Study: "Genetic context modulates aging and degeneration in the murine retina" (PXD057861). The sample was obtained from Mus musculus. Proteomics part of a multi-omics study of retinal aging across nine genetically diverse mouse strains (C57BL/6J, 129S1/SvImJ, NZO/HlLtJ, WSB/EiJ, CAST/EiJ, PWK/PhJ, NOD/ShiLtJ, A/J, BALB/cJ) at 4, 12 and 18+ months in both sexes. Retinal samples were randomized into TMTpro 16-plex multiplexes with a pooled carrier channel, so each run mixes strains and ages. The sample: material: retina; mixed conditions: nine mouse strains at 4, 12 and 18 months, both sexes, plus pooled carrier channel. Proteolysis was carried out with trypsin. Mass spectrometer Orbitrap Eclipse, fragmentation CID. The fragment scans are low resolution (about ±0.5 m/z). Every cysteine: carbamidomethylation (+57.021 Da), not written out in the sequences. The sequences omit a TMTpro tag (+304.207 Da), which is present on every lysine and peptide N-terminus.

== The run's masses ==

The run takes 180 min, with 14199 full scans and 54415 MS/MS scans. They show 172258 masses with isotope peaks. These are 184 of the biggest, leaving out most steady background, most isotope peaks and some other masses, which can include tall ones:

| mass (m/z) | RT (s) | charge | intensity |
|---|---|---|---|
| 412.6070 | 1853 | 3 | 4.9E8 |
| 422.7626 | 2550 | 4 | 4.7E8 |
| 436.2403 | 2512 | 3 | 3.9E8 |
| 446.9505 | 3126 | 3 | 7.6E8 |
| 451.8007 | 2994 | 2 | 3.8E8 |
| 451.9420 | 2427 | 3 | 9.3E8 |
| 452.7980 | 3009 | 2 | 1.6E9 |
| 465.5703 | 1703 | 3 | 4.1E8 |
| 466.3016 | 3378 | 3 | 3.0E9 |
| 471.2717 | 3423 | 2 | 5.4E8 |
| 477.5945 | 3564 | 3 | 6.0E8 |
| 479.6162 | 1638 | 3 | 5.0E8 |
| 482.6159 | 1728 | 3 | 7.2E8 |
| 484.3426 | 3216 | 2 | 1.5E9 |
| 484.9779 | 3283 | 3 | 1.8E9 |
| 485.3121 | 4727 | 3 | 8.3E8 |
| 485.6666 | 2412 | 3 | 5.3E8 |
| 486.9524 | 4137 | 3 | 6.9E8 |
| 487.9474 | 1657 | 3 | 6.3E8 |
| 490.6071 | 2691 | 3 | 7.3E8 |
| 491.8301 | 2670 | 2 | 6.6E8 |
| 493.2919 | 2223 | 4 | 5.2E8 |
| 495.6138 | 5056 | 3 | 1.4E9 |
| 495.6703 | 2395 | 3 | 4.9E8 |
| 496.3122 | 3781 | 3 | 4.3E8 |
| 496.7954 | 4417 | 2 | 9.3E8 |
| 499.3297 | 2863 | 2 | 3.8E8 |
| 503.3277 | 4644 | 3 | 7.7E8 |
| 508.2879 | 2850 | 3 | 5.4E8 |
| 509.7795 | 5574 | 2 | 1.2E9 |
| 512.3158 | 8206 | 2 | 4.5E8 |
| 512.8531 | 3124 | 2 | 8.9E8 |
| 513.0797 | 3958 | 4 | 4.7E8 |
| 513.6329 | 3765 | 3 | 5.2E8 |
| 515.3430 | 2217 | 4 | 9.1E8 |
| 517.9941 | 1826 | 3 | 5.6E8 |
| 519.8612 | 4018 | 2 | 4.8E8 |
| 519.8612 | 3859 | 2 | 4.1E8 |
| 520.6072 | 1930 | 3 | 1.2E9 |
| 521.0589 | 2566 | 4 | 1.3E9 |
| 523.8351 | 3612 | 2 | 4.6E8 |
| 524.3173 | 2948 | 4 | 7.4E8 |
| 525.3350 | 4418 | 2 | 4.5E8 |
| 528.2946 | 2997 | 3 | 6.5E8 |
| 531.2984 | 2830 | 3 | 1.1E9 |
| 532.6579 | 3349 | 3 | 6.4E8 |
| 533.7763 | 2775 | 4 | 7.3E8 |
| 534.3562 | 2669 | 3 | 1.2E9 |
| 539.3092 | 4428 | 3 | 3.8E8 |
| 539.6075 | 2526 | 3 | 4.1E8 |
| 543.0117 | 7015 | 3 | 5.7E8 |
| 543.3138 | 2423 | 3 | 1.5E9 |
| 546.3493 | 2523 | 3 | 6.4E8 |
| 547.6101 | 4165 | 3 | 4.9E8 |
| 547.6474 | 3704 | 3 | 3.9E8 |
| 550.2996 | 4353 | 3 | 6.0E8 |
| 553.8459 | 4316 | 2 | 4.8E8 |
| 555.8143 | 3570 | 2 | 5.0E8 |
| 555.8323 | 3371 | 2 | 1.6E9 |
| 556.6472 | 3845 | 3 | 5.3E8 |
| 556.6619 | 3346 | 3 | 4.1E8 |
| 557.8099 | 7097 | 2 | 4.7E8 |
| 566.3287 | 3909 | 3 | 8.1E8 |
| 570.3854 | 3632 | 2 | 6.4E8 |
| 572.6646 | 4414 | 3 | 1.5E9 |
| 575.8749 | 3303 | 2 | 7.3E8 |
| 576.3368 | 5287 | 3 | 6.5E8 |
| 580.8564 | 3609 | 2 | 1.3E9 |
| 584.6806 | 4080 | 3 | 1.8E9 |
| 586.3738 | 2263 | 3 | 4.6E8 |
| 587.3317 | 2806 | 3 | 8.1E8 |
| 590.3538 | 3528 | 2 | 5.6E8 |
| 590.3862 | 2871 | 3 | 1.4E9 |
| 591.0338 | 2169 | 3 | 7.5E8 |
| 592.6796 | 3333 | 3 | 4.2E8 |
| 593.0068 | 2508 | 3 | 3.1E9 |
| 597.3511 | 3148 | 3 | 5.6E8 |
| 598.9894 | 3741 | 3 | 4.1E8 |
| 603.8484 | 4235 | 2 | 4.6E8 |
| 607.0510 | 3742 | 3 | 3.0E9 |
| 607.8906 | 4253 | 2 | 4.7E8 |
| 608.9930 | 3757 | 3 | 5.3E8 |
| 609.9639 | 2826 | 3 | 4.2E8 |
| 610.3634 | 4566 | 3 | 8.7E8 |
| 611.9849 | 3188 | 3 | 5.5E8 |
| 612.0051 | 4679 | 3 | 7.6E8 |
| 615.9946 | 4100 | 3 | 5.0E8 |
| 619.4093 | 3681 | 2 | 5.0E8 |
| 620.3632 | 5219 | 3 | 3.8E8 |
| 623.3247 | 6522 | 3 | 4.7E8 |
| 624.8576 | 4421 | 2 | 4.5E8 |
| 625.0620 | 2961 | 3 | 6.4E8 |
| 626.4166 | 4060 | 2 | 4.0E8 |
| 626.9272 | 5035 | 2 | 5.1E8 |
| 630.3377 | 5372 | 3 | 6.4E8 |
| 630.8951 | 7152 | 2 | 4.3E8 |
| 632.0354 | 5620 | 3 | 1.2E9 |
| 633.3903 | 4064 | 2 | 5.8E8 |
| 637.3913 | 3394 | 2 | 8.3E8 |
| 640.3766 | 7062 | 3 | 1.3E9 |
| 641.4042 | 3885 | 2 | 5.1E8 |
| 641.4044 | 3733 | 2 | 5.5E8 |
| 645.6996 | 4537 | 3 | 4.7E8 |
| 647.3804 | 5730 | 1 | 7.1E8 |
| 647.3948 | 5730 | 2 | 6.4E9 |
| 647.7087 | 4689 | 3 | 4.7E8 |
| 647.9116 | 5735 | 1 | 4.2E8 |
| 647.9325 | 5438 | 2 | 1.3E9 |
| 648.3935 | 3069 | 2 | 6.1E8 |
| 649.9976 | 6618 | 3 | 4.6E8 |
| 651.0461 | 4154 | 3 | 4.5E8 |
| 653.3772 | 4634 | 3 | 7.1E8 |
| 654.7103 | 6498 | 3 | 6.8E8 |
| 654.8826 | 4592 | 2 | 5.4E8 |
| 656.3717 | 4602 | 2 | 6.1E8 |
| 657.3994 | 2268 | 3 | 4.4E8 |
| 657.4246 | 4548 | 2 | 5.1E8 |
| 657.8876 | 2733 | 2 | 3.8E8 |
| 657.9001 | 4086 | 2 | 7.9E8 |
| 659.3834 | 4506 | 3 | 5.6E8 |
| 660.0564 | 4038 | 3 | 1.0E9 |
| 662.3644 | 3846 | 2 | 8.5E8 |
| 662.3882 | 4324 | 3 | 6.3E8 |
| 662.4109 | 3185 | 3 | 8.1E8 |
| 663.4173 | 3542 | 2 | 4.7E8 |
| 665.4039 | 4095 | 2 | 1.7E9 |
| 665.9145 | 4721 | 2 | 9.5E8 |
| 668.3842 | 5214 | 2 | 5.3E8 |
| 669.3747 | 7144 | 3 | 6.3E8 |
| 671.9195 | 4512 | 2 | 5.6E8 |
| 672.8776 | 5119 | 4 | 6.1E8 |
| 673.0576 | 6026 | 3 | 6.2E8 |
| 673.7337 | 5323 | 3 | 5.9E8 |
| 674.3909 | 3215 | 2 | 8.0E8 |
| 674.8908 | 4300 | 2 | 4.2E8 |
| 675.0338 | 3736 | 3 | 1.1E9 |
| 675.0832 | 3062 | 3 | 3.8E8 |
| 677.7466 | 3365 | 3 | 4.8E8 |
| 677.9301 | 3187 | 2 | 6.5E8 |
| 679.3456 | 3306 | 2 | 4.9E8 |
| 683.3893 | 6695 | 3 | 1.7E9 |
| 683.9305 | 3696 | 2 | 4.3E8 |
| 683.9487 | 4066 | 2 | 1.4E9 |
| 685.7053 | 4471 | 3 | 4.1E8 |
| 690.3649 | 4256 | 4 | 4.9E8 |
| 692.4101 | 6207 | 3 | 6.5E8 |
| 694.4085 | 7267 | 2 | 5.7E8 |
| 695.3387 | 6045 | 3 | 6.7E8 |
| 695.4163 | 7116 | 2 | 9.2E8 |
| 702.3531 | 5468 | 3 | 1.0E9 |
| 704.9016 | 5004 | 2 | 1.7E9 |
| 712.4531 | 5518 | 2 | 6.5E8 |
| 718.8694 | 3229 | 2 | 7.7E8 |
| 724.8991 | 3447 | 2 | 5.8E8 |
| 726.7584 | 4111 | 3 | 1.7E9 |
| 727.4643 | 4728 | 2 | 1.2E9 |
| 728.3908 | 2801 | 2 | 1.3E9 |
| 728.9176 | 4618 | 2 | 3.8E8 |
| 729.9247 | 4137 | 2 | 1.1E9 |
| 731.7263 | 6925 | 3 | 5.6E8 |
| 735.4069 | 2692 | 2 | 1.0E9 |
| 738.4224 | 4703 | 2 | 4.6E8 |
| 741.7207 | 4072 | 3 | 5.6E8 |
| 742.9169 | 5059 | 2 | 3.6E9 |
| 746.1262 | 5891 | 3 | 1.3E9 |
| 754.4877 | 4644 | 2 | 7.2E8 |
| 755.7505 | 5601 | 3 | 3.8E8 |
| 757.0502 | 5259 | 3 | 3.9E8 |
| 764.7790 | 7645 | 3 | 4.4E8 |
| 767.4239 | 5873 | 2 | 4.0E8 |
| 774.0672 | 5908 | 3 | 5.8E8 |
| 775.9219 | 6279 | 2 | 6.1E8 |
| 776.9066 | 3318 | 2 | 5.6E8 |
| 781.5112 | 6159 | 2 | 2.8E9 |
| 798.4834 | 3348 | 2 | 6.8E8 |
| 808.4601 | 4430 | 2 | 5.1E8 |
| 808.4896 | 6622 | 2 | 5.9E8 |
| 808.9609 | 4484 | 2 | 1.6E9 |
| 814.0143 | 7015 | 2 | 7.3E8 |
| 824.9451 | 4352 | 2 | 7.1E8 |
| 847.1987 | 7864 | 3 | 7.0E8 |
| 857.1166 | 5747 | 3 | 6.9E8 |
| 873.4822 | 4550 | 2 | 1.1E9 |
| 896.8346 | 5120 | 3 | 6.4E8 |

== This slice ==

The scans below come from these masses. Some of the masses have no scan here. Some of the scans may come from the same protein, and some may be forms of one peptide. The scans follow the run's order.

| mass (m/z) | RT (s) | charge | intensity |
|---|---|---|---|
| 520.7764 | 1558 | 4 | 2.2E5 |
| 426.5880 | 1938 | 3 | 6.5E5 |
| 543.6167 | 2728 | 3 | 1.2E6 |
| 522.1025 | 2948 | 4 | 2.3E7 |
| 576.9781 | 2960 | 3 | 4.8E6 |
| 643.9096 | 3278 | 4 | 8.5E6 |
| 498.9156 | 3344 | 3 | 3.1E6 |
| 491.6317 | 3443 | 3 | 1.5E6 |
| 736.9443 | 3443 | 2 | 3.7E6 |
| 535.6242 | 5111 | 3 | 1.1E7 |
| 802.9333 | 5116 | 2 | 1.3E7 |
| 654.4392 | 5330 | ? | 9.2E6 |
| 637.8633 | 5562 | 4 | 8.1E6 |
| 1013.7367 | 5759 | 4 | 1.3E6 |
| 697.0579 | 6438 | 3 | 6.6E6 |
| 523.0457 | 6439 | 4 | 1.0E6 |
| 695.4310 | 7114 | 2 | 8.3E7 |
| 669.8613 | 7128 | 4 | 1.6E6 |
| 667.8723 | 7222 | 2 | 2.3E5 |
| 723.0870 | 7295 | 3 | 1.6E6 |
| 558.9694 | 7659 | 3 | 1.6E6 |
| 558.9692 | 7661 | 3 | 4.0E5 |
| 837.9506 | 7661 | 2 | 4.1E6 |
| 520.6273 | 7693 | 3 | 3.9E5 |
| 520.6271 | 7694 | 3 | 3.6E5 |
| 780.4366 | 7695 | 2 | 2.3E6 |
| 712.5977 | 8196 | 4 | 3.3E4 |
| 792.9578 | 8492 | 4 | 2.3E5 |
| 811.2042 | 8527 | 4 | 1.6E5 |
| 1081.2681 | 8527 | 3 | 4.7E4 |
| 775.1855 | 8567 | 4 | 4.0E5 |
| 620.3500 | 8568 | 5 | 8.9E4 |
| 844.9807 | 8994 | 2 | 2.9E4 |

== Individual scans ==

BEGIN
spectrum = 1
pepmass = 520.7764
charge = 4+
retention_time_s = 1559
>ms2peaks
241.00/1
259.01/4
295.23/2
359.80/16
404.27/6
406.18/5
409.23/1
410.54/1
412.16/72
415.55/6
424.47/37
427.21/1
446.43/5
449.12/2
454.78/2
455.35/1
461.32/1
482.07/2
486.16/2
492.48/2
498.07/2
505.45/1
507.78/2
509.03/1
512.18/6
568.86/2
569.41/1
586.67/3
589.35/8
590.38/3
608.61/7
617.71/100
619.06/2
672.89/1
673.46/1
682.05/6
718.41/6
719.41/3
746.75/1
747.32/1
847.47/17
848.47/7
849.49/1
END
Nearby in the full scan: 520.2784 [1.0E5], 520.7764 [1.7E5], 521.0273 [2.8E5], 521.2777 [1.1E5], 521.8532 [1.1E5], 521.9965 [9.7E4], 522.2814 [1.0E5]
Fragment assignments: {"y_8^2": 446.43, "y_9^2 +A": 482.07, "y_11^2 +SS": 568.86, "y_12^2 +P": 617.71, "y_12^3": 412.16, "y_13^2 +E": 682.05, "b_1 +V": 404.27, "b_3 +GQ": 589.35, "b_4 +E": 718.41, "b_4^2": 359.80, "b_5 +E": 847.47, "b_5^2": 424.47, "b_3 iso1": 590.38, "b_4 iso1": 719.41, "b_5 iso1": 848.47}
Candidates:
1. VGQEEPSSAPARPASHR: firm
Protein: Calcium-binding protein 4 (Cabp4, Q8VHC5)

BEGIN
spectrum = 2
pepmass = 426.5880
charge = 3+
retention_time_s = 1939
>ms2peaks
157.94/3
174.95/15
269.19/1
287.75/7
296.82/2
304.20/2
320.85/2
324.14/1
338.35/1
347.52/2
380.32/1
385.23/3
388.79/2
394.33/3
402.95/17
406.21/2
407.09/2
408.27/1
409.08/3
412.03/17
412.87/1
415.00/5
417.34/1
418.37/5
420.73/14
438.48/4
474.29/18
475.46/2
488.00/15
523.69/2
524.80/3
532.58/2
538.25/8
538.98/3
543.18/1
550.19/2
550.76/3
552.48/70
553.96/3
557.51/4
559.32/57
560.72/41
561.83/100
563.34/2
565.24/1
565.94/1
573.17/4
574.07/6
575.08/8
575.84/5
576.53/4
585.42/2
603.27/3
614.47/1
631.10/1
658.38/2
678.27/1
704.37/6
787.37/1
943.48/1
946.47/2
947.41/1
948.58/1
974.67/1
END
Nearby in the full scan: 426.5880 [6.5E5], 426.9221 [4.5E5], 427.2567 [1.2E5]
Fragment assignments: {"y_1 +R": 174.95, "y_2 +E": 304.20, "y_4 +AV": 474.29, "y_5 +E": 603.27, "y_6 +T": 704.37, "b_1 +L": 418.37, "b_5^2": 438.48, "b_6^2 +V": 488.00, "b_7^2 +E": 552.48, "y_3-H2O": 385.23, "b_4^2 or y_3": 402.95, "precursor-H2O^3": 420.73, "y_4 iso1": 475.46}
Candidates:
1. LRTEAVER: firm
Protein: UBX domain-containing protein 6 (Ubxn6, Q99PL6)

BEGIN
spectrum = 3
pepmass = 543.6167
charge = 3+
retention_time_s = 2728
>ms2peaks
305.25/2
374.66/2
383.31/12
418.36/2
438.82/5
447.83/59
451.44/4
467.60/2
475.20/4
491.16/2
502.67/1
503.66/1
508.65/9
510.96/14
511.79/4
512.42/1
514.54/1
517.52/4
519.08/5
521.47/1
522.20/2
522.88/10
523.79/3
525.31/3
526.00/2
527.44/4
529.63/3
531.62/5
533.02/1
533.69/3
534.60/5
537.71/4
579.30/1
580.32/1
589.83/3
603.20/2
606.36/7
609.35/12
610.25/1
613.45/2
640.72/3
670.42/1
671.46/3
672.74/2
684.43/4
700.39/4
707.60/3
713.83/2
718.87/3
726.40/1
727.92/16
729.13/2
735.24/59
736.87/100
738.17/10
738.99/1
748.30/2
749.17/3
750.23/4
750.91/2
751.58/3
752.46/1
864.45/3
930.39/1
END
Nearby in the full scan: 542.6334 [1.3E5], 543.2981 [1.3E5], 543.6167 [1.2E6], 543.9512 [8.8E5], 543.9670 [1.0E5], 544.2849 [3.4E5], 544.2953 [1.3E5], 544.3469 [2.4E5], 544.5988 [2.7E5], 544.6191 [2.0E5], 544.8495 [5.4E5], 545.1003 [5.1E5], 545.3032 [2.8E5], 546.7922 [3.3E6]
Fragment assignments: {"y_5": 609.35, "y_6^2 +R": 383.31, "y_7^2 +E": 447.83, "b_1 +L": 418.36, "b_2 +G": 475.20, "b_4 +ME": 735.24, "b_5 +E": 864.45, "b_6^2 +R": 510.96, "b_8^2 +PY": 640.72, "b_9^2 +S": 684.43, "b_10^2 +S": 727.92, "y_5 iso1": 610.25}
Candidates:
1. LGMEERPYSSR: firm
Protein: ADP-ribosylhydrolase ARH3 (Adprs, Q8CG72)

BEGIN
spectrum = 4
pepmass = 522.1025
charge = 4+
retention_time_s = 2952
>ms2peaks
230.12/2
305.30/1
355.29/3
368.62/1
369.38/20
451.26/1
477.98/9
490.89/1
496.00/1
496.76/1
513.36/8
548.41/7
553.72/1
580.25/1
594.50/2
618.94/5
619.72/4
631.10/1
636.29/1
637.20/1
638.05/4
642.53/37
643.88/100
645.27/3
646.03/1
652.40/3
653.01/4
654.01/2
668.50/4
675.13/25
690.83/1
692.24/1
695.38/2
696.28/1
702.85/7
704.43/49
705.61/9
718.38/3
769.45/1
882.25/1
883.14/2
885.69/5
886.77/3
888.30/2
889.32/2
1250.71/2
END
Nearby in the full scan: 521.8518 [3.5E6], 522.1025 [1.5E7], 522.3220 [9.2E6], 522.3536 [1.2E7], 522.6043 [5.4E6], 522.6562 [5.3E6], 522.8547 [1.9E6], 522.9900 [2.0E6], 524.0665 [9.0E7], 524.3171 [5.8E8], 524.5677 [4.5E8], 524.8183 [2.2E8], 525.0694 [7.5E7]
Fragment assignments: {"y_2 +PK": 548.41, "y_7^2": 675.13, "b_1^2 +K": 369.38}
Candidates:
1. KPSALKPK: good
Protein: Microtubule-associated protein 1B (Map1b, P14873)

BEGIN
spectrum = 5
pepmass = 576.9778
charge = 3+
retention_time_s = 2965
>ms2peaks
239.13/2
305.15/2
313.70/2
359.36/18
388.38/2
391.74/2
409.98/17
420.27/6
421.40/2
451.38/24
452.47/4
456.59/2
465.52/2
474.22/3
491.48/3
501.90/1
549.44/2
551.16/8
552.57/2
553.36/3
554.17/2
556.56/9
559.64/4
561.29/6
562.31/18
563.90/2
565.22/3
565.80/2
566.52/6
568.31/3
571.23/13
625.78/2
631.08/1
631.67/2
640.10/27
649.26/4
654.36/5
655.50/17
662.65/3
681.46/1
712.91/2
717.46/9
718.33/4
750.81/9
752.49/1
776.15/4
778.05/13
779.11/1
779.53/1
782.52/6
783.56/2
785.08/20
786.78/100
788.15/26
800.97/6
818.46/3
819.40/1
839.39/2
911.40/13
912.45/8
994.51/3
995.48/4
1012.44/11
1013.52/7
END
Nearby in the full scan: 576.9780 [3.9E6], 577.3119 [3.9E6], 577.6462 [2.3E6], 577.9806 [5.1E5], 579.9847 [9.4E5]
Fragment assignments: {"y_1 +K": 451.38, "y_3 +HE": 717.46, "y_4 +T": 818.46, "y_4^2": 409.98, "y_5^2 +E": 474.22, "b_1 +W": 491.48, "b_2 +Y": 654.36, "b_3 +Q": 782.52, "b_4 +E": 911.40, "b_5 +T": 1012.44, "b_7^2 +HE": 640.10, "y_2-H2O": 562.31, "b_5-H2O": 994.51, "y_3^2 or y_6^3": 359.36, "precursor-H2O^3": 571.23, "y_1 iso1": 452.47, "y_3 iso1": 718.33, "b_3 iso1": 783.56, "y_4 iso1": 819.40, "b_4 iso1": 912.45, "b_5 iso1": 1013.52}
Candidates:
1. WYQETHEK: firm
Protein: Microtubule-associated protein 1B (Map1b, P14873)

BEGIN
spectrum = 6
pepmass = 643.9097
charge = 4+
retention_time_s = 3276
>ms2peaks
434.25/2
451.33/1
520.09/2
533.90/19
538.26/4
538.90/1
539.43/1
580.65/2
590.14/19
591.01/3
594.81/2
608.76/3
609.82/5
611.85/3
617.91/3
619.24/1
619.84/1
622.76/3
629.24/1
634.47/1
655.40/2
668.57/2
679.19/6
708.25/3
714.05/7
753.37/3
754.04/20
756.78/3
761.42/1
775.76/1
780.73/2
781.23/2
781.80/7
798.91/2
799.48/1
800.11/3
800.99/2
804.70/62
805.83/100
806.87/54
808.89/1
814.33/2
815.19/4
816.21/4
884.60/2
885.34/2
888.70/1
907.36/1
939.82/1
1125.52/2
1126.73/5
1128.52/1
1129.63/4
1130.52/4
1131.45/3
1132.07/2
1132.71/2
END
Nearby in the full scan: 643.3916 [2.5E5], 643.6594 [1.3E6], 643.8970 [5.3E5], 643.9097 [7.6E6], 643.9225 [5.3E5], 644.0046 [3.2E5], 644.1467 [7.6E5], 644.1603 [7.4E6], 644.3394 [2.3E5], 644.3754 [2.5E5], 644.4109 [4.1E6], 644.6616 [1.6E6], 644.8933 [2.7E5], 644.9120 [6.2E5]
Fragment assignments: {"y_5": 805.83, "y_9^2": 754.04, "b_4^2": 533.90, "b_7^2 +PAT": 668.57, "b_8^3 +K": 590.14, "y_5 iso1": 806.87}
Candidates:
1. ESLKPATKPVASK: firm
Protein: Microtubule-associated protein 1B (Map1b, P14873)

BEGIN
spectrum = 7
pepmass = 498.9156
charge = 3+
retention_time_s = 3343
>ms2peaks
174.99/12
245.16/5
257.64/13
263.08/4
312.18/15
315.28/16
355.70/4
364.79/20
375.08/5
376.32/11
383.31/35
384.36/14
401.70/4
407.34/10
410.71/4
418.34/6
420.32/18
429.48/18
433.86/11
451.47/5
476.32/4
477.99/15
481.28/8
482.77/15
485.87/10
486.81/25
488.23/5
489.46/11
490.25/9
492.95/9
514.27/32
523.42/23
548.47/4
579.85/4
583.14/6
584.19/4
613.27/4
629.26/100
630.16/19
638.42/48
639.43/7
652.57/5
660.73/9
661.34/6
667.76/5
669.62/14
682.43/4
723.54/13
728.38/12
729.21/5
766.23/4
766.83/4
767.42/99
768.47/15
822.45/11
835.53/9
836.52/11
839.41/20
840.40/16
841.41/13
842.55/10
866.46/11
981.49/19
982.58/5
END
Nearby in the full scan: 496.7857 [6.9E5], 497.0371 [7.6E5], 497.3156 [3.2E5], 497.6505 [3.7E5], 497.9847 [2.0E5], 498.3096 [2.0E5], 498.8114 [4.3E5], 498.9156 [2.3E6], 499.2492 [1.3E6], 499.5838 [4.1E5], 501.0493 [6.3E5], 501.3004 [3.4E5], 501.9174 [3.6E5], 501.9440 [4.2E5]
Fragment assignments: {"y_1 +R": 174.99, "y_2 +H": 312.18, "y_3 +A": 383.31, "y_4 +M": 514.27, "y_4^2": 257.64, "y_5 +D": 629.26, "y_5^2": 315.28, "y_6 +V": 728.38, "y_6^2": 364.79, "y_7^2 +E": 429.48, "y_8^2 +D": 486.81, "b_1 +A": 376.32, "b_2 +F": 523.42, "b_3 +D": 638.42, "b_4 +E": 767.42, "b_5 +V": 866.46, "b_5^2": 433.86, "b_6 +D": 981.49, "b_9^2 +MAH": 660.73, "y_6-H2O^2": 355.70, "y_7-H2O": 839.41, "y_7-H2O^2": 420.32, "precursor-H2O^3": 492.95, "y_5 iso1": 630.16, "b_3 iso1": 639.43, "y_6 iso1": 729.21, "b_4 iso1": 768.47, "b_6 iso1": 982.58}
Candidates:
1. AFDEVDMAHR: firm
Protein: ADP-ribosylhydrolase ARH3 (Adprs, Q8CG72)

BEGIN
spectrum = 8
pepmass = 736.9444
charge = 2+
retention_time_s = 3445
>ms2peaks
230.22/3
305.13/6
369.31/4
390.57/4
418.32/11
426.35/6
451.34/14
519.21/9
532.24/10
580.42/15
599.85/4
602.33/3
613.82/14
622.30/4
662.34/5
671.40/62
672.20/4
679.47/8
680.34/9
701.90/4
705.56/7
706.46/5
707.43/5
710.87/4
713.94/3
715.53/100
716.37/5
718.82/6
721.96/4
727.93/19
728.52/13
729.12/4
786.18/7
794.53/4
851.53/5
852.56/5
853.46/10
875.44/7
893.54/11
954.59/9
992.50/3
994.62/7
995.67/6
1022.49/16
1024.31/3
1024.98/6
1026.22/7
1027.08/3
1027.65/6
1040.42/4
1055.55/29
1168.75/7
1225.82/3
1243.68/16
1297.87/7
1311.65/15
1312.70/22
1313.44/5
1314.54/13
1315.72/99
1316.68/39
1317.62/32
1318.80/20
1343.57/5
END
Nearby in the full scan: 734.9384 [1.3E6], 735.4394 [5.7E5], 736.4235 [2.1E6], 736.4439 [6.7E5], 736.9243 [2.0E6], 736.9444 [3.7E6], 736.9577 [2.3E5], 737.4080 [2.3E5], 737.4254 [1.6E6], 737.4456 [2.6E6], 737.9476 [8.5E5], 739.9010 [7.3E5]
Fragment assignments: {"y_1 +K": 451.34, "y_2 +E": 580.42, "y_3 +V": 679.47, "y_5 +SS": 853.46, "y_6 +T": 954.59, "y_7 +T": 1055.55, "b_1 +L": 418.32, "b_4 +TTS": 707.43, "b_5 +S": 794.53, "b_6 +V": 893.54, "b_7 +E": 1022.49, "y_3-NH3": 662.34, "b_3-H2O": 602.33, "b_6-H2O": 875.44, "a_7": 994.62, "b_2 or y_7-H2O^2": 519.21, "precursor-H2O^2": 727.93}
Candidates:
1. LTTSSVEK: firm
Protein: Microtubule-associated protein 1B (Map1b, P14873)

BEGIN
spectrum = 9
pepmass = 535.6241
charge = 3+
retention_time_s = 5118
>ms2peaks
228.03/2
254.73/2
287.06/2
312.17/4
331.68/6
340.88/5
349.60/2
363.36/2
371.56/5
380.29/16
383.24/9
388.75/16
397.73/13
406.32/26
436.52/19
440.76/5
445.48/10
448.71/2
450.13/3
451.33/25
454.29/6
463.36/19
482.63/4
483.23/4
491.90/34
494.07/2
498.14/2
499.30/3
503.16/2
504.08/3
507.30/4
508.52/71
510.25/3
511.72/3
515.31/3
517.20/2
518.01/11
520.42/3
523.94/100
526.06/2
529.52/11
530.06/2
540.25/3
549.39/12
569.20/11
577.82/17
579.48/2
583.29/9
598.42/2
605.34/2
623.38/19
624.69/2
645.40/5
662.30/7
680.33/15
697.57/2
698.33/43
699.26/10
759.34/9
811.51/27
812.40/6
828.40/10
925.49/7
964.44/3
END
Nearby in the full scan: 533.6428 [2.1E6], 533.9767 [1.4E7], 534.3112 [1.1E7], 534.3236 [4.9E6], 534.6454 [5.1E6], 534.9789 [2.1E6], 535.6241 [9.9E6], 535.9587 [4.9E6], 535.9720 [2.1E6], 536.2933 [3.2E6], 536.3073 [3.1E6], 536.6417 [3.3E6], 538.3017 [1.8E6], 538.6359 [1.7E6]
Fragment assignments: {"y_1 +K": 451.33, "y_2 +G": 508.52, "y_2^2": 254.73, "y_3 +D": 623.38, "y_4^2 +G": 340.88, "y_5^2 +N": 397.73, "y_7^2 +DL": 511.72, "b_2 +MF": 583.29, "b_3 +D": 698.33, "b_4 +L": 811.51, "b_4^2": 406.32, "b_5 +N": 925.49, "b_5^2": 463.36, "b_6^2 +G": 491.90, "b_7^2 +D": 549.39, "b_8^2 +G": 577.82, "y_3-H2O": 605.34, "y_5-H2O^2": 388.75, "y_6-H2O^2": 445.48, "y_4 or b_3-H2O": 680.33, "b_3 iso1": 699.26, "b_4 iso1": 812.40}
Candidates:
1. MFDLNGDGK: firm
Protein: Calretinin (Calb2, Q08331)

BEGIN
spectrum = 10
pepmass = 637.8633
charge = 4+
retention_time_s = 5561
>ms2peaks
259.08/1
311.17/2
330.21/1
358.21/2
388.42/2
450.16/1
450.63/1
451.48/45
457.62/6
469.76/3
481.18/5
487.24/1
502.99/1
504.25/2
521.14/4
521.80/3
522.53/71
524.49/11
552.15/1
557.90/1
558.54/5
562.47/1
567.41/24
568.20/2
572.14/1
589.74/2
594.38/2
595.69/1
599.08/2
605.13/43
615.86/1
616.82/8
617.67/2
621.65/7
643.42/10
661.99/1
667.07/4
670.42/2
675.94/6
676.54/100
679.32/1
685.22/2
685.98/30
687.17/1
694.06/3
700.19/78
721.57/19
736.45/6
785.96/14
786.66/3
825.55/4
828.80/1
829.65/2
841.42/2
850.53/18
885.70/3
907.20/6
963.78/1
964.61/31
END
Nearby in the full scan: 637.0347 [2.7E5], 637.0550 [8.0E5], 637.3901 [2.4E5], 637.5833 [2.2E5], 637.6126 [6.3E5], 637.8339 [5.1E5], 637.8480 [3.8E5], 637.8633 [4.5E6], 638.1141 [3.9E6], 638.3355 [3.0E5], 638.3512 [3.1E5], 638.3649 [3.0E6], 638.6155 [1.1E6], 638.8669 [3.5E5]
Fragment assignments: {"y_1 +K": 451.48, "y_2 +A": 522.53, "y_3 +V": 621.65, "y_4 +D": 736.45, "b_2 +DF": 567.41, "b_4 +EE": 825.55, "b_6^2 +LK": 685.98, "b_7^2 +A": 721.57, "b_8^2 +E": 785.96, "b_9^2 +E": 850.53, "b_10^2 +I": 907.20, "b_11^2 +D": 964.61}
Candidates:
1. DFEELKAEEIDVAK: firm
Protein: Microtubule-associated protein 1B (Map1b, P14873)

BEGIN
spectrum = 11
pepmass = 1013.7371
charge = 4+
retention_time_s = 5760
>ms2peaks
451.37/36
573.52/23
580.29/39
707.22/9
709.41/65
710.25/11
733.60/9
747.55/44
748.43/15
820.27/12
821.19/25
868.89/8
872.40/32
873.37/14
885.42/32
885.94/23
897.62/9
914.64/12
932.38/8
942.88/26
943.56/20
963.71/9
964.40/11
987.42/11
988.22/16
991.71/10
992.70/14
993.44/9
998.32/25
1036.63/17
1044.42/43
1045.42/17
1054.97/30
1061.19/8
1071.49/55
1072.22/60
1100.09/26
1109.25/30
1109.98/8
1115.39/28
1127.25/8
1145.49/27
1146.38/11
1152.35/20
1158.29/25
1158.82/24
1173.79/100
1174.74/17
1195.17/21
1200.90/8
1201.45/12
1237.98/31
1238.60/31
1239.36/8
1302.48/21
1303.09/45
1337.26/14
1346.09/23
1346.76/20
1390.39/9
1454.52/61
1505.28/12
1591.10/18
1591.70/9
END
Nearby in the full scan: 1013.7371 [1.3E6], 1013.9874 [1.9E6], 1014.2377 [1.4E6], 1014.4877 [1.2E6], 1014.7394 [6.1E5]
Fragment assignments: {"y_1 +K": 451.37, "y_2 +E": 580.29, "y_3 +E": 709.41, "y_4 +Y": 872.40, "y_5 +D": 987.42, "y_6 +G": 1044.42, "y_7 +T": 1145.49, "y_7^2": 573.52, "b_6": 932.38, "b_8^2 +EK": 747.55, "b_9^2 +F": 821.19, "b_10^2 +E": 885.42, "b_11^2 +D": 942.88, "b_14^2 +EGA": 1071.49, "b_15^2 +G": 1100.09, "b_16^2 +F": 1173.79, "b_17^2 +E": 1237.98, "b_18^2 +E": 1303.09, "b_19^2 +S": 1346.09, "b_21^2 +SE": 1454.52, "b_24^2 +TGD": 1591.10, "b_19-H2O^2": 1337.26, "y_3 iso1": 710.25, "y_4 iso1": 873.37, "y_6 iso1": 1045.42, "y_7 iso1": 1146.38}
Candidates:
1. QGVDDIEKFEDEGAGFEESSETGDYEEK: firm
Protein: Microtubule-associated protein 1B (Map1b, P14873)

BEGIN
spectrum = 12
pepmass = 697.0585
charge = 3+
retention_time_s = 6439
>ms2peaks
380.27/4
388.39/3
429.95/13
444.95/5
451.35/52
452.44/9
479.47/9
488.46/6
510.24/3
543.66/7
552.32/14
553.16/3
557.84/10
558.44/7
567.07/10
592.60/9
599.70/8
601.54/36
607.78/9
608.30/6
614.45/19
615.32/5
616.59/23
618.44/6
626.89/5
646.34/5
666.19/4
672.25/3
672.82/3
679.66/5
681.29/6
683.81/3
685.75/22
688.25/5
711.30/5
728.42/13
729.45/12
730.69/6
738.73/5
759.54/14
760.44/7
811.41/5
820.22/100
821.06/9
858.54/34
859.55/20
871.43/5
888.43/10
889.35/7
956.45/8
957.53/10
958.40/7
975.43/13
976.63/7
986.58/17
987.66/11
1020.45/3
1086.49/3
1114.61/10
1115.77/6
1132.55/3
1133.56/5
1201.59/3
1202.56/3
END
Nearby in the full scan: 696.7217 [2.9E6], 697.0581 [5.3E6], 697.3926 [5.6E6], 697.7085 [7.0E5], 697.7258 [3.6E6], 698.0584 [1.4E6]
Fragment assignments: {"y_1 +K": 451.35, "y_2 +Y": 614.45, "y_3 +N": 728.42, "y_4 +C": 888.43, "y_5 +S": 975.43, "y_6^2 +Q": 552.32, "y_7^2 +Q": 616.59, "b_3 +LLD": 646.34, "b_4 +L": 759.54, "b_5 +V": 858.54, "b_5^2": 429.95, "b_6 +Q": 986.58, "b_7 +Q": 1114.61, "b_7^2": 557.84, "b_8^2 +S": 601.54, "b_11^2 +CNY": 820.22, "y_4-NH3": 871.43, "y_5-H2O": 957.53, "y_6-NH3": 1086.49, "b_8-H2O^2": 592.60, "a_3": 618.44, "y_7-NH3^2 or y_7-H2O^2": 607.78, "y_1 iso1": 452.44, "y_2 iso1": 615.32, "b_4 iso1": 760.44, "b_5 iso1": 859.55, "y_4 iso1": 889.35, "y_5 iso1": 976.63, "b_6 iso1": 987.66, "b_7 iso1": 1115.77}
Candidates:
1. LLDLVQQSCNYK: firm
Protein: NHP2-like protein 1 (Snu13, Q9D0T1)

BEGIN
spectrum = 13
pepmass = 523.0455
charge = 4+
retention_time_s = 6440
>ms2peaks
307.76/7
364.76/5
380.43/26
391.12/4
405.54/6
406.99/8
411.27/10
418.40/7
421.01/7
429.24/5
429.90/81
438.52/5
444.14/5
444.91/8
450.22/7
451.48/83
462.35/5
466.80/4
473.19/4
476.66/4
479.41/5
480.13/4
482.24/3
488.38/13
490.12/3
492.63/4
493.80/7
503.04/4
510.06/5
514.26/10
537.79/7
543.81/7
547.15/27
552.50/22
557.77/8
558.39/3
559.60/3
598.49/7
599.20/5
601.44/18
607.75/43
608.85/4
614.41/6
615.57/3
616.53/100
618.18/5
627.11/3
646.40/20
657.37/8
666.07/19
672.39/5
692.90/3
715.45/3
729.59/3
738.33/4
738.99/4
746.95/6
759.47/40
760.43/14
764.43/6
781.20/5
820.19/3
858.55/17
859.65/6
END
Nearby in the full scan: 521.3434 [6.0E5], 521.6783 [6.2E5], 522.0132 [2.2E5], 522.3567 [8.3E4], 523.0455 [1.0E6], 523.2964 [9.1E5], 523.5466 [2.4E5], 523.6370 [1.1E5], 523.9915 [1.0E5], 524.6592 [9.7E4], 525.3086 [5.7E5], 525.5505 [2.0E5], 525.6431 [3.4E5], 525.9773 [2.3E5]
Same neutral mass as scan 12, in a different charge state and at about the same time. Shared peaks include that scan's b_4, b_5, b_5^2, b_8^2, y_1, y_2, y_6^2 and y_7^2.
Fragment assignments: {"y_1 +K": 451.48, "y_2 +Y": 614.41, "y_4^2 +CN": 444.91, "y_5^2 +S": 488.38, "y_6^2 +Q": 552.50, "y_7^2 +Q": 616.53, "y_8^2 +V": 666.07, "b_3 +LLD": 646.40, "b_4 +L": 759.47, "b_4^2": 380.43, "b_5 +V": 858.55, "b_5^2": 429.90, "b_8^2 +QQS": 601.44, "y_2 iso1": 615.57, "b_4 iso1": 760.43, "b_5 iso1": 859.65}
Candidates:
1. LLDLVQQSCNYK: firm
Protein: NHP2-like protein 1 (Snu13, Q9D0T1)

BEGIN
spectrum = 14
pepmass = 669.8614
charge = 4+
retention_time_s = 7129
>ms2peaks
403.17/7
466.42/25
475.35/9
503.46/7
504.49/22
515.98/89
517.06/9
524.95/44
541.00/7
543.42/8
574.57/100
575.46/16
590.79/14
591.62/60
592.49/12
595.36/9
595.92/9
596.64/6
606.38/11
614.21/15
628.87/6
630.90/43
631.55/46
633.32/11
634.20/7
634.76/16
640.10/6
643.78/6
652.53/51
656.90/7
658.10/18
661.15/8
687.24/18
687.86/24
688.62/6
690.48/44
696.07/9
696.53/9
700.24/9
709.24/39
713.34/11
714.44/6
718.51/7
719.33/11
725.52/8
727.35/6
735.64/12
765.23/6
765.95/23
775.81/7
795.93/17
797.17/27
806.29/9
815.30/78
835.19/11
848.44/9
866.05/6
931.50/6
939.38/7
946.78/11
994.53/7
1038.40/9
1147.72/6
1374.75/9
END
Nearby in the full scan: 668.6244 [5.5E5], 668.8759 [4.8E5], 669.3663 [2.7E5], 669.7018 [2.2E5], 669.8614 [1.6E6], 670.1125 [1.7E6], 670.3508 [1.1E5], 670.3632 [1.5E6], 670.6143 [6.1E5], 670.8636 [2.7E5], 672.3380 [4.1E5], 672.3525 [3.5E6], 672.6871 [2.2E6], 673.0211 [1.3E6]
Fragment assignments: {"y_3 +EVR": 403.17, "y_4 +T": 504.49, "y_5 +S": 591.62, "y_6 +V": 690.48, "y_9^2 +DEA": 503.46, "y_11^2 +PS": 595.36, "y_12^2 +N": 652.53, "y_13^2 +I": 709.24, "y_15^2 +VL": 815.30, "b_3 +SDV": 606.38, "b_5 +LE": 848.44, "b_7^2 +TV": 524.95, "b_8 +V": 1147.72, "y_15-H2O^2": 806.29, "b_6-H2O": 931.50, "b_11-H2O^2": 735.64, "y_5 iso1": 592.49}
Candidates:
1. SDVLETVVLINPSDEAVSTEVR: firm
Protein: Microtubule-associated protein 1B (Map1b, P14873)

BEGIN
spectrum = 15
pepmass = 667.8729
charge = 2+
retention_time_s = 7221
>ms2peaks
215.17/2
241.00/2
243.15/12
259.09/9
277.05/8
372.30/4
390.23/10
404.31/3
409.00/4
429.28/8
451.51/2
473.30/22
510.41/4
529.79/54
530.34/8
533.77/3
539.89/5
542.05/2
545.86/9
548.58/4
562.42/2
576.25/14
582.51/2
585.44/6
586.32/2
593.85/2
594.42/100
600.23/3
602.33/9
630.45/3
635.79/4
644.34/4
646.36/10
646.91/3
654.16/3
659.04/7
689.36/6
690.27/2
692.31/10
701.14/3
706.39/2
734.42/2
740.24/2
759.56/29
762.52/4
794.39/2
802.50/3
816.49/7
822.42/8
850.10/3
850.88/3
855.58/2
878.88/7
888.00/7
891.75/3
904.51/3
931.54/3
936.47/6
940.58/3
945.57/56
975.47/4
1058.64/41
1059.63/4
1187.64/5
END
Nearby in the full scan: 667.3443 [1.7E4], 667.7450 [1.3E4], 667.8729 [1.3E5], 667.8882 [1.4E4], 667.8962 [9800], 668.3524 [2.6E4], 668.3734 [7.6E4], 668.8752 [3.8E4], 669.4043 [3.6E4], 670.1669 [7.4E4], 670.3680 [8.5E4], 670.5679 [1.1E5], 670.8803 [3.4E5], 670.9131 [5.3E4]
Fragment assignments: {"y_2 +EE": 277.05, "y_3 +L": 390.23, "y_5 +GE": 576.25, "y_6 +L": 689.36, "y_7 +L": 802.50, "y_8 +E": 931.54, "b_1 +V": 404.31, "b_3 +EL": 646.36, "b_4 +L": 759.56, "b_5 +G": 816.49, "b_6 +E": 945.57, "b_7 +L": 1058.64, "b_8 +E": 1187.64, "y_2-H2O": 259.09, "precursor-H2O^2": 659.04, "y_6 iso1": 690.27, "b_7 iso1": 1059.63}
Candidates:
1. VELLGELEE: firm
Protein: Phosphoserine phosphatase (Psph, Q99LS3)

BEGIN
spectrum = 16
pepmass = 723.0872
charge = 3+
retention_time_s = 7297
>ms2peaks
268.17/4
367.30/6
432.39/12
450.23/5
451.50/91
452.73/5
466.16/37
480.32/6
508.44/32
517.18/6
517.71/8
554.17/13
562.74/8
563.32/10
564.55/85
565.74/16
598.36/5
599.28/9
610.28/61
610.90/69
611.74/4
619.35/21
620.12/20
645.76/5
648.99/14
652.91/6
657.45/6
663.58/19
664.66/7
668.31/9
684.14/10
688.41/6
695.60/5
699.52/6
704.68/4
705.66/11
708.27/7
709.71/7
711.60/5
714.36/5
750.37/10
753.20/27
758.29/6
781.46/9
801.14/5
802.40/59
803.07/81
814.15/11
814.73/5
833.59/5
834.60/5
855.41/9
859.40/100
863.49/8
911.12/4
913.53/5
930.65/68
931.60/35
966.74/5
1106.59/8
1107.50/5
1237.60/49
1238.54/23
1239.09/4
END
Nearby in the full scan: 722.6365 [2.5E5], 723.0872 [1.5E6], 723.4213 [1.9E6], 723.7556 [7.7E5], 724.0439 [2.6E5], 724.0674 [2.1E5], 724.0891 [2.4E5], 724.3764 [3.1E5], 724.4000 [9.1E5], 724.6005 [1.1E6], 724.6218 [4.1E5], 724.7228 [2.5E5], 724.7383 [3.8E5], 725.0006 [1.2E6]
Fragment assignments: {"y_1 +K": 451.50, "y_2 +L": 564.55, "y_3 +V": 663.58, "y_5 +LG": 833.59, "y_6 +P": 930.65, "y_6^2": 466.16, "y_9^2 +CTL": 652.91, "y_10^2 +L": 709.71, "b_4": 750.37, "b_5 +L": 863.49, "b_5^2": 432.39, "b_7^2 +CT": 562.74, "b_8 +L": 1237.60, "b_8^2": 619.35, "b_9^2 +P": 668.31, "b_11^2 +LG": 753.20, "b_12^2 +V": 802.40, "b_13^2 +L": 859.40, "b_7-H2O": 1106.59, "b_8-H2O^2": 610.28, "y_2 iso1": 565.74, "y_3 iso1": 664.66, "y_6 iso1": 931.60, "b_7-H2O iso1": 1107.50, "b_8 iso1": 1238.54}
Candidates:
1. CDAVLCTLPLGVLK: firm
Protein: Lysine-specific histone demethylase 1A (Kdm1a, Q6ZQ88)

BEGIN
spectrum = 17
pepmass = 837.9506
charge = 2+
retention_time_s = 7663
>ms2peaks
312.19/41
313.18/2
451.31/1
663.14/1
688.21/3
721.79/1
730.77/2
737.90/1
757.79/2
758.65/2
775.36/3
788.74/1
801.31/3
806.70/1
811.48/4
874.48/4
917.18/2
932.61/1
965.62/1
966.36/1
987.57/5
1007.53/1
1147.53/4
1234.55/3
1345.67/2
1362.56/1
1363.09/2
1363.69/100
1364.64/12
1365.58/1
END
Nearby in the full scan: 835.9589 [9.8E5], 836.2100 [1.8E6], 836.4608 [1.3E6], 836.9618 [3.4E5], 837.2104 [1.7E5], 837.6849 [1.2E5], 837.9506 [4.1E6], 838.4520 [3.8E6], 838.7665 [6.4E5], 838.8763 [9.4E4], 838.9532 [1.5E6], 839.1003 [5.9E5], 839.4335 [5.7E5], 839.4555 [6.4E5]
Fragment assignments: {"y_3 +PPV": 312.19, "y_6 +CSE": 688.21, "y_7 +L": 801.31, "b_4": 775.36, "b_5 +V": 874.48, "b_6 +L": 987.57, "b_7 +C": 1147.53, "b_8 +S": 1234.55, "b_9 +E": 1363.69, "b_9-H2O": 1345.67, "b_9 iso1": 1364.64}
Candidates:
1. DLEIVLCSEPPV: firm
Protein: Calretinin (Calb2, Q08331)

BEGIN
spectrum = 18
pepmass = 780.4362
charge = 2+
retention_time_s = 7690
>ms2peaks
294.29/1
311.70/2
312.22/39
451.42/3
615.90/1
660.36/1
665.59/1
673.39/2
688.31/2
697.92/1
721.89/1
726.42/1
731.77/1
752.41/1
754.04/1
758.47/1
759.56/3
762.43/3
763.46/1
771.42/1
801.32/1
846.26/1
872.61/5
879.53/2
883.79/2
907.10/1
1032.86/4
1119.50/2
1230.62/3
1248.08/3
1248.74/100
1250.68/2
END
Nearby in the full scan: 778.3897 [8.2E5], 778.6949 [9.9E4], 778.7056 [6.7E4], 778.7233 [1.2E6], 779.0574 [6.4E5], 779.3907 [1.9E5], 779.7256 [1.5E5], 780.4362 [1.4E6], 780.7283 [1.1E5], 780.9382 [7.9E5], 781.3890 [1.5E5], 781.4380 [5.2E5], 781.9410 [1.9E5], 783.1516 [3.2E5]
Against scan 17, this peptide measures about 115.03 Da lighter. The peaks in common include scan 17's y_3. Moved by the same mass: scan 17's b_5 to 759.56 (b_4 here), b_6 to 872.61 (b_5 here), b_9 to 1248.74 (b_8 here).
Fragment assignments: {"y_3 +PPV": 312.22, "b_4": 759.56, "b_5 +L": 872.61, "b_8 +CSE": 1248.74, "b_8-H2O": 1230.62}
Candidates:
1. LEIVLCSEPPV: firm
Protein: Calretinin (Calb2, Q08331)

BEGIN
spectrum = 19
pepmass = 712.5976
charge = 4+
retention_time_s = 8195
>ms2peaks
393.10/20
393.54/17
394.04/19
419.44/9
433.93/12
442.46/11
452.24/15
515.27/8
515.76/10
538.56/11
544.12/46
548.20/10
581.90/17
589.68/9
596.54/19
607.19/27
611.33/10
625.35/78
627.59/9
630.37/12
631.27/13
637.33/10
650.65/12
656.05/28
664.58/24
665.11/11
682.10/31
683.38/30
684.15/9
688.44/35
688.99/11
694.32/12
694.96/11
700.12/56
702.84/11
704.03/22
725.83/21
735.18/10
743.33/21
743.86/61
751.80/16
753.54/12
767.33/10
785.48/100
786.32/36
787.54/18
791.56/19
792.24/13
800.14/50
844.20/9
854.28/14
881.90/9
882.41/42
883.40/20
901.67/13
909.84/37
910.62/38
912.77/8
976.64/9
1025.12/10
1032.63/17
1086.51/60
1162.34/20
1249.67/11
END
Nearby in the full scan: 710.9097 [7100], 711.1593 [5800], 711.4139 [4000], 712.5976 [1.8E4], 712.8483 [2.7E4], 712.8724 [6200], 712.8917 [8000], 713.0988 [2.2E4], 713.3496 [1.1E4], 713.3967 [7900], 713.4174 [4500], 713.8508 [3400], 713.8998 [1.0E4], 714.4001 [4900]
Fragment assignments: {"y_6": 688.44, "y_7 +P": 785.48, "y_11^2": 664.58, "y_12^2 +A": 700.12, "y_13^2 +S": 743.33, "y_14^2 +L": 800.14, "y_16^2 +GY": 909.84, "b_1 +F": 452.24, "b_3 +WD": 753.54, "b_4 +E": 882.41, "b_6 +FG": 1086.51, "b_7 +Y": 1249.67, "b_8^2 +L": 682.10, "y_7 iso1": 786.32, "b_4 iso1": 883.40}
Candidates:
1. FWDEFGYLSANWNQPPSSELR: firm
Protein: ATPase MORC2A (Morc2a, Q69ZX6)

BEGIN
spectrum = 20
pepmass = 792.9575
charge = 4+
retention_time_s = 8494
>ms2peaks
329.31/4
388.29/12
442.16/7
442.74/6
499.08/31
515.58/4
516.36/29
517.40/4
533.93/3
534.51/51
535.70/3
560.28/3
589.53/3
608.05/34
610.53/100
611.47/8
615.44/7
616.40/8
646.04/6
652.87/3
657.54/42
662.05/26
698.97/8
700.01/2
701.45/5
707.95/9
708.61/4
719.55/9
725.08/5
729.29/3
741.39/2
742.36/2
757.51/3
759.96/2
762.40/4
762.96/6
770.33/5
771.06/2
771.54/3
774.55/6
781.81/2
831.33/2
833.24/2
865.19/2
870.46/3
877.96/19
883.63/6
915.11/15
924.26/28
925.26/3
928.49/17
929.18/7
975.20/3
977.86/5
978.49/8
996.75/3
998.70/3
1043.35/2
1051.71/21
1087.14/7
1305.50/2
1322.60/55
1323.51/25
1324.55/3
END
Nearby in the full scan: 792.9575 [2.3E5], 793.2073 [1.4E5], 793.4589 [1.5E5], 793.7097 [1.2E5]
Fragment assignments: {"y_6": 741.39, "y_7 +E": 870.46, "y_12": 1322.60, "y_12^2": 662.05, "y_13^2 +K": 877.96, "y_14^2 +T": 928.49, "y_16^2 +FV": 1051.71, "y_17^2 +A": 1087.14, "b_3 +ALA": 560.28, "b_4 +P": 657.54, "b_6 +LL": 883.63, "b_7 +L": 996.75, "b_7^2": 499.08, "b_8^2 +A": 534.51, "b_9^2 +F": 608.05, "b_11^2 +VT": 707.95, "b_12^2 +K": 924.26, "b_12-H2O^2": 915.11, "y_15^2 or b_7-H2O": 978.49, "y_12 iso1": 1323.51}
Candidates:
1. ALAPLLLAFVTKPNGALETCSFAR: firm
Protein: Ran GTPase-activating protein 1 (Rangap1, P46061)

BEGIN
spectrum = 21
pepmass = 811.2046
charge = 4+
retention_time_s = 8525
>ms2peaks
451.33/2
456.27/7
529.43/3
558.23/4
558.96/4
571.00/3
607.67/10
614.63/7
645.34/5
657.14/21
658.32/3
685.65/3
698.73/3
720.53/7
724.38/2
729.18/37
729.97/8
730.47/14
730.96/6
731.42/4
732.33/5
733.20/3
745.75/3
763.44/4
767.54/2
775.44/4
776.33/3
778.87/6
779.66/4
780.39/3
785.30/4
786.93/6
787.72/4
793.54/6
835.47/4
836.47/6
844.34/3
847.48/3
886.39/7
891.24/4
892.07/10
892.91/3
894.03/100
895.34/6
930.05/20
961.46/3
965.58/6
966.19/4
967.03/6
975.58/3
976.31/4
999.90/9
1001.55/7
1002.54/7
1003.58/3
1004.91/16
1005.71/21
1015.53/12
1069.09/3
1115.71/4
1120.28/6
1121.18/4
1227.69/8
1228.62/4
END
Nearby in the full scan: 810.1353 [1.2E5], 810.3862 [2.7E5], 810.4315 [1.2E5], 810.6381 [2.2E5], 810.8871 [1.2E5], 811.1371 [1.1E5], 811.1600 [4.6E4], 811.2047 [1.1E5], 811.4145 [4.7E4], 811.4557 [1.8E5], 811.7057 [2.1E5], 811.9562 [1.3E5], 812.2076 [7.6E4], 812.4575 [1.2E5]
Fragment assignments: {"y_4": 456.27, "y_10^2": 729.18, "y_13^2 +LNV": 892.07, "y_14^2 +F": 965.58, "y_15^2 +V": 1015.53, "b_3 +NLI": 645.34, "b_4 +S": 732.33, "b_9^2": 607.67, "b_10^2 +V": 657.14, "b_11^2 +F": 730.47}
Candidates:
1. NLISPDLGVVFLNVPENLKDPEPN: firm
Protein: Microtubule-associated protein 1B (Map1b, P14873)

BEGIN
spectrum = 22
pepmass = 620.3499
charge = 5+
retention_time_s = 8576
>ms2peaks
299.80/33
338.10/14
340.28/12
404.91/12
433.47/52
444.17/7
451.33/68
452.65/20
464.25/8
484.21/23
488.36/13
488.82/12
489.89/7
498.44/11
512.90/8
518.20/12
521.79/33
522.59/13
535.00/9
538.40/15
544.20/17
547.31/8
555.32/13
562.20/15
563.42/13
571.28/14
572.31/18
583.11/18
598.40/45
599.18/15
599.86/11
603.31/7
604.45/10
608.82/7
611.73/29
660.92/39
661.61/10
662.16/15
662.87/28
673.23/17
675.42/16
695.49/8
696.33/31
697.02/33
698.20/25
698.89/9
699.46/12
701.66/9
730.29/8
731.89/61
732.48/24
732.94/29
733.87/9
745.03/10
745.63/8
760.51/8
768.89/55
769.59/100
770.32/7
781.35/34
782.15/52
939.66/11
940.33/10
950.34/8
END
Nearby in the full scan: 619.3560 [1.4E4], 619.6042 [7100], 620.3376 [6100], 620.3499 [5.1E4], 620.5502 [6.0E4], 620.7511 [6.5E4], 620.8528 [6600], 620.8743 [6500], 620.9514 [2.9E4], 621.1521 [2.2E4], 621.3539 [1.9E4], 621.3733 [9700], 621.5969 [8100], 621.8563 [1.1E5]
Fragment assignments: {"y_1 +K": 451.33, "y_2 +F": 598.40, "y_2^2": 299.80, "y_4^2 +PL": 404.91, "y_11^2": 768.89, "b_2 +QE": 562.20, "b_3 +I": 675.42, "b_11^2": 781.35, "b_1 or y_5^2": 433.47}
Candidates:
1. QEIFQEQLAAVPEFQGLGPLFK: good
Protein: Coatomer subunit gamma-1 (Copg1, Q9QZE5)

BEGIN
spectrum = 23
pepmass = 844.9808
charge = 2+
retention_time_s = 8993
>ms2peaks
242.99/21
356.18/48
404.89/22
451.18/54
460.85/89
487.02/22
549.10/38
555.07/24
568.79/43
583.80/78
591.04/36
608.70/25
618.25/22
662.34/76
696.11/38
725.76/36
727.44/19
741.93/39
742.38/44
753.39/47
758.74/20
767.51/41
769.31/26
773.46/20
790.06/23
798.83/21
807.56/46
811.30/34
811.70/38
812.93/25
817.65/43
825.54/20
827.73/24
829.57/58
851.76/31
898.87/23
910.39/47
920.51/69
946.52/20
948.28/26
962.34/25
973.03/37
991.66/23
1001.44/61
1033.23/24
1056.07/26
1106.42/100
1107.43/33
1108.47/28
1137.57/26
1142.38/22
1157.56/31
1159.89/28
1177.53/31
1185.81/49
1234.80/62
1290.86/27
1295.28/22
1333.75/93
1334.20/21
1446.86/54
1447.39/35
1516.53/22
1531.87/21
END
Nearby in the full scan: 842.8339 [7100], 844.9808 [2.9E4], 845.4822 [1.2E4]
Fragment assignments: {"y_2 +SH": 242.99, "y_3 +I": 356.18, "y_8": 769.31, "b_4": 807.56, "b_5 +L": 920.51, "b_6 +A": 991.66, "b_8 +DA": 1177.53, "b_9 +G": 1234.80, "b_10 +V": 1333.75, "b_11 +I": 1446.86}
Candidates:
1. IFELLADAGVISH: firm
Protein: FRY like transcription coactivator (Fryl, F8VQ05)

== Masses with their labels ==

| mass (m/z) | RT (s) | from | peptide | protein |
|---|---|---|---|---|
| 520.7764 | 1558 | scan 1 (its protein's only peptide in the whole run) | VGQEEPSSAPARPASHR | Cabp4 (rests on one peptide) |
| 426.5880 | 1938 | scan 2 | LRTEAVER | Ubxn6 |
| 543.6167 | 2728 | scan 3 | LGMEERPYSSR | Adprs |
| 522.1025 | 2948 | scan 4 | KPSALKPK | Map1b |
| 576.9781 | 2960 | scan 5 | WYQETHEK | Map1b |
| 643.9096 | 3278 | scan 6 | ESLKPATKPVASK | Map1b |
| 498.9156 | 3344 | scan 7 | AFDEVDMAHR | Adprs |
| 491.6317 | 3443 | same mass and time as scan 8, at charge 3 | LTTSSVEK | Map1b |
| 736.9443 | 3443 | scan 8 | LTTSSVEK | Map1b |
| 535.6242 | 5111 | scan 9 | MFDLNGDGK | Calb2 |
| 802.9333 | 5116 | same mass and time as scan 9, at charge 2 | MFDLNGDGK | Calb2 |
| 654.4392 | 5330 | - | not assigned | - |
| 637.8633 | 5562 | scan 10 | DFEELKAEEIDVAK | Map1b |
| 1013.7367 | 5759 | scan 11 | QGVDDIEKFEDEGAGFEESSETGDYEEK | Map1b |
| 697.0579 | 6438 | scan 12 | LLDLVQQSCNYK | Snu13 |
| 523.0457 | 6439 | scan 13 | LLDLVQQSCNYK | Snu13 |
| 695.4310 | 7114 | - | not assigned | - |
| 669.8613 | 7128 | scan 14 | SDVLETVVLINPSDEAVSTEVR | Map1b |
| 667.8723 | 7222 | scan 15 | VELLGELEE | Psph |
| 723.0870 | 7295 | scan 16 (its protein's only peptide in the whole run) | CDAVLCTLPLGVLK | Kdm1a (rests on one peptide) |
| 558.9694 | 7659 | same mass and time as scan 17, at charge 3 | DLEIVLCSEPPV | Calb2 |
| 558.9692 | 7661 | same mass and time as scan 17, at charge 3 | DLEIVLCSEPPV | Calb2 |
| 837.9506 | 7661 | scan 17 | DLEIVLCSEPPV | Calb2 |
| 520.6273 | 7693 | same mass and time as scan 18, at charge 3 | LEIVLCSEPPV | Calb2 |
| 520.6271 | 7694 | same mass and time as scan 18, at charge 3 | LEIVLCSEPPV | Calb2 |
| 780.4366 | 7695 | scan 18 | LEIVLCSEPPV | Calb2 |
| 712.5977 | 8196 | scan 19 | FWDEFGYLSANWNQPPSSELR | Morc2a |
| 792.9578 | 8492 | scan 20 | ALAPLLLAFVTKPNGALETCSFAR | Rangap1 |
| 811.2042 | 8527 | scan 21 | NLISPDLGVVFLNVPENLKDPEPN | Map1b |
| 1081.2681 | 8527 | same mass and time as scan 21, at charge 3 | NLISPDLGVVFLNVPENLKDPEPN | Map1b |
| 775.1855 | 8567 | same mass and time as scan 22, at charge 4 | QEIFQEQLAAVPEFQGLGPLFK | Copg1 |
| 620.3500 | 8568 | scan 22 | QEIFQEQLAAVPEFQGLGPLFK | Copg1 |
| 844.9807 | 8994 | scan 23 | IFELLADAGVISH | Fryl |

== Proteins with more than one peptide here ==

- Scans 3 and 7: 2 peptides of ADP-ribosylhydrolase ARH3 (Adprs, Q8CG72). These scans cover residues 100-109 and 241-251 of its 370 residues.
- Scans 4, 5, 6, 8, 10, 11, 14 and 21: 8 peptides of Microtubule-associated protein 1B (Map1b, P14873). These scans cover residues 104-125, 348-371, 543-555, 748-755, 836-849, 915-942, 1847-1854 and 2428-2435 of its 2464 residues.
- Scans 9, 17 and 18: 3 peptides of Calretinin (Calb2, Q08331). These scans cover residues 162-170 and 260-271 of its 271 residues.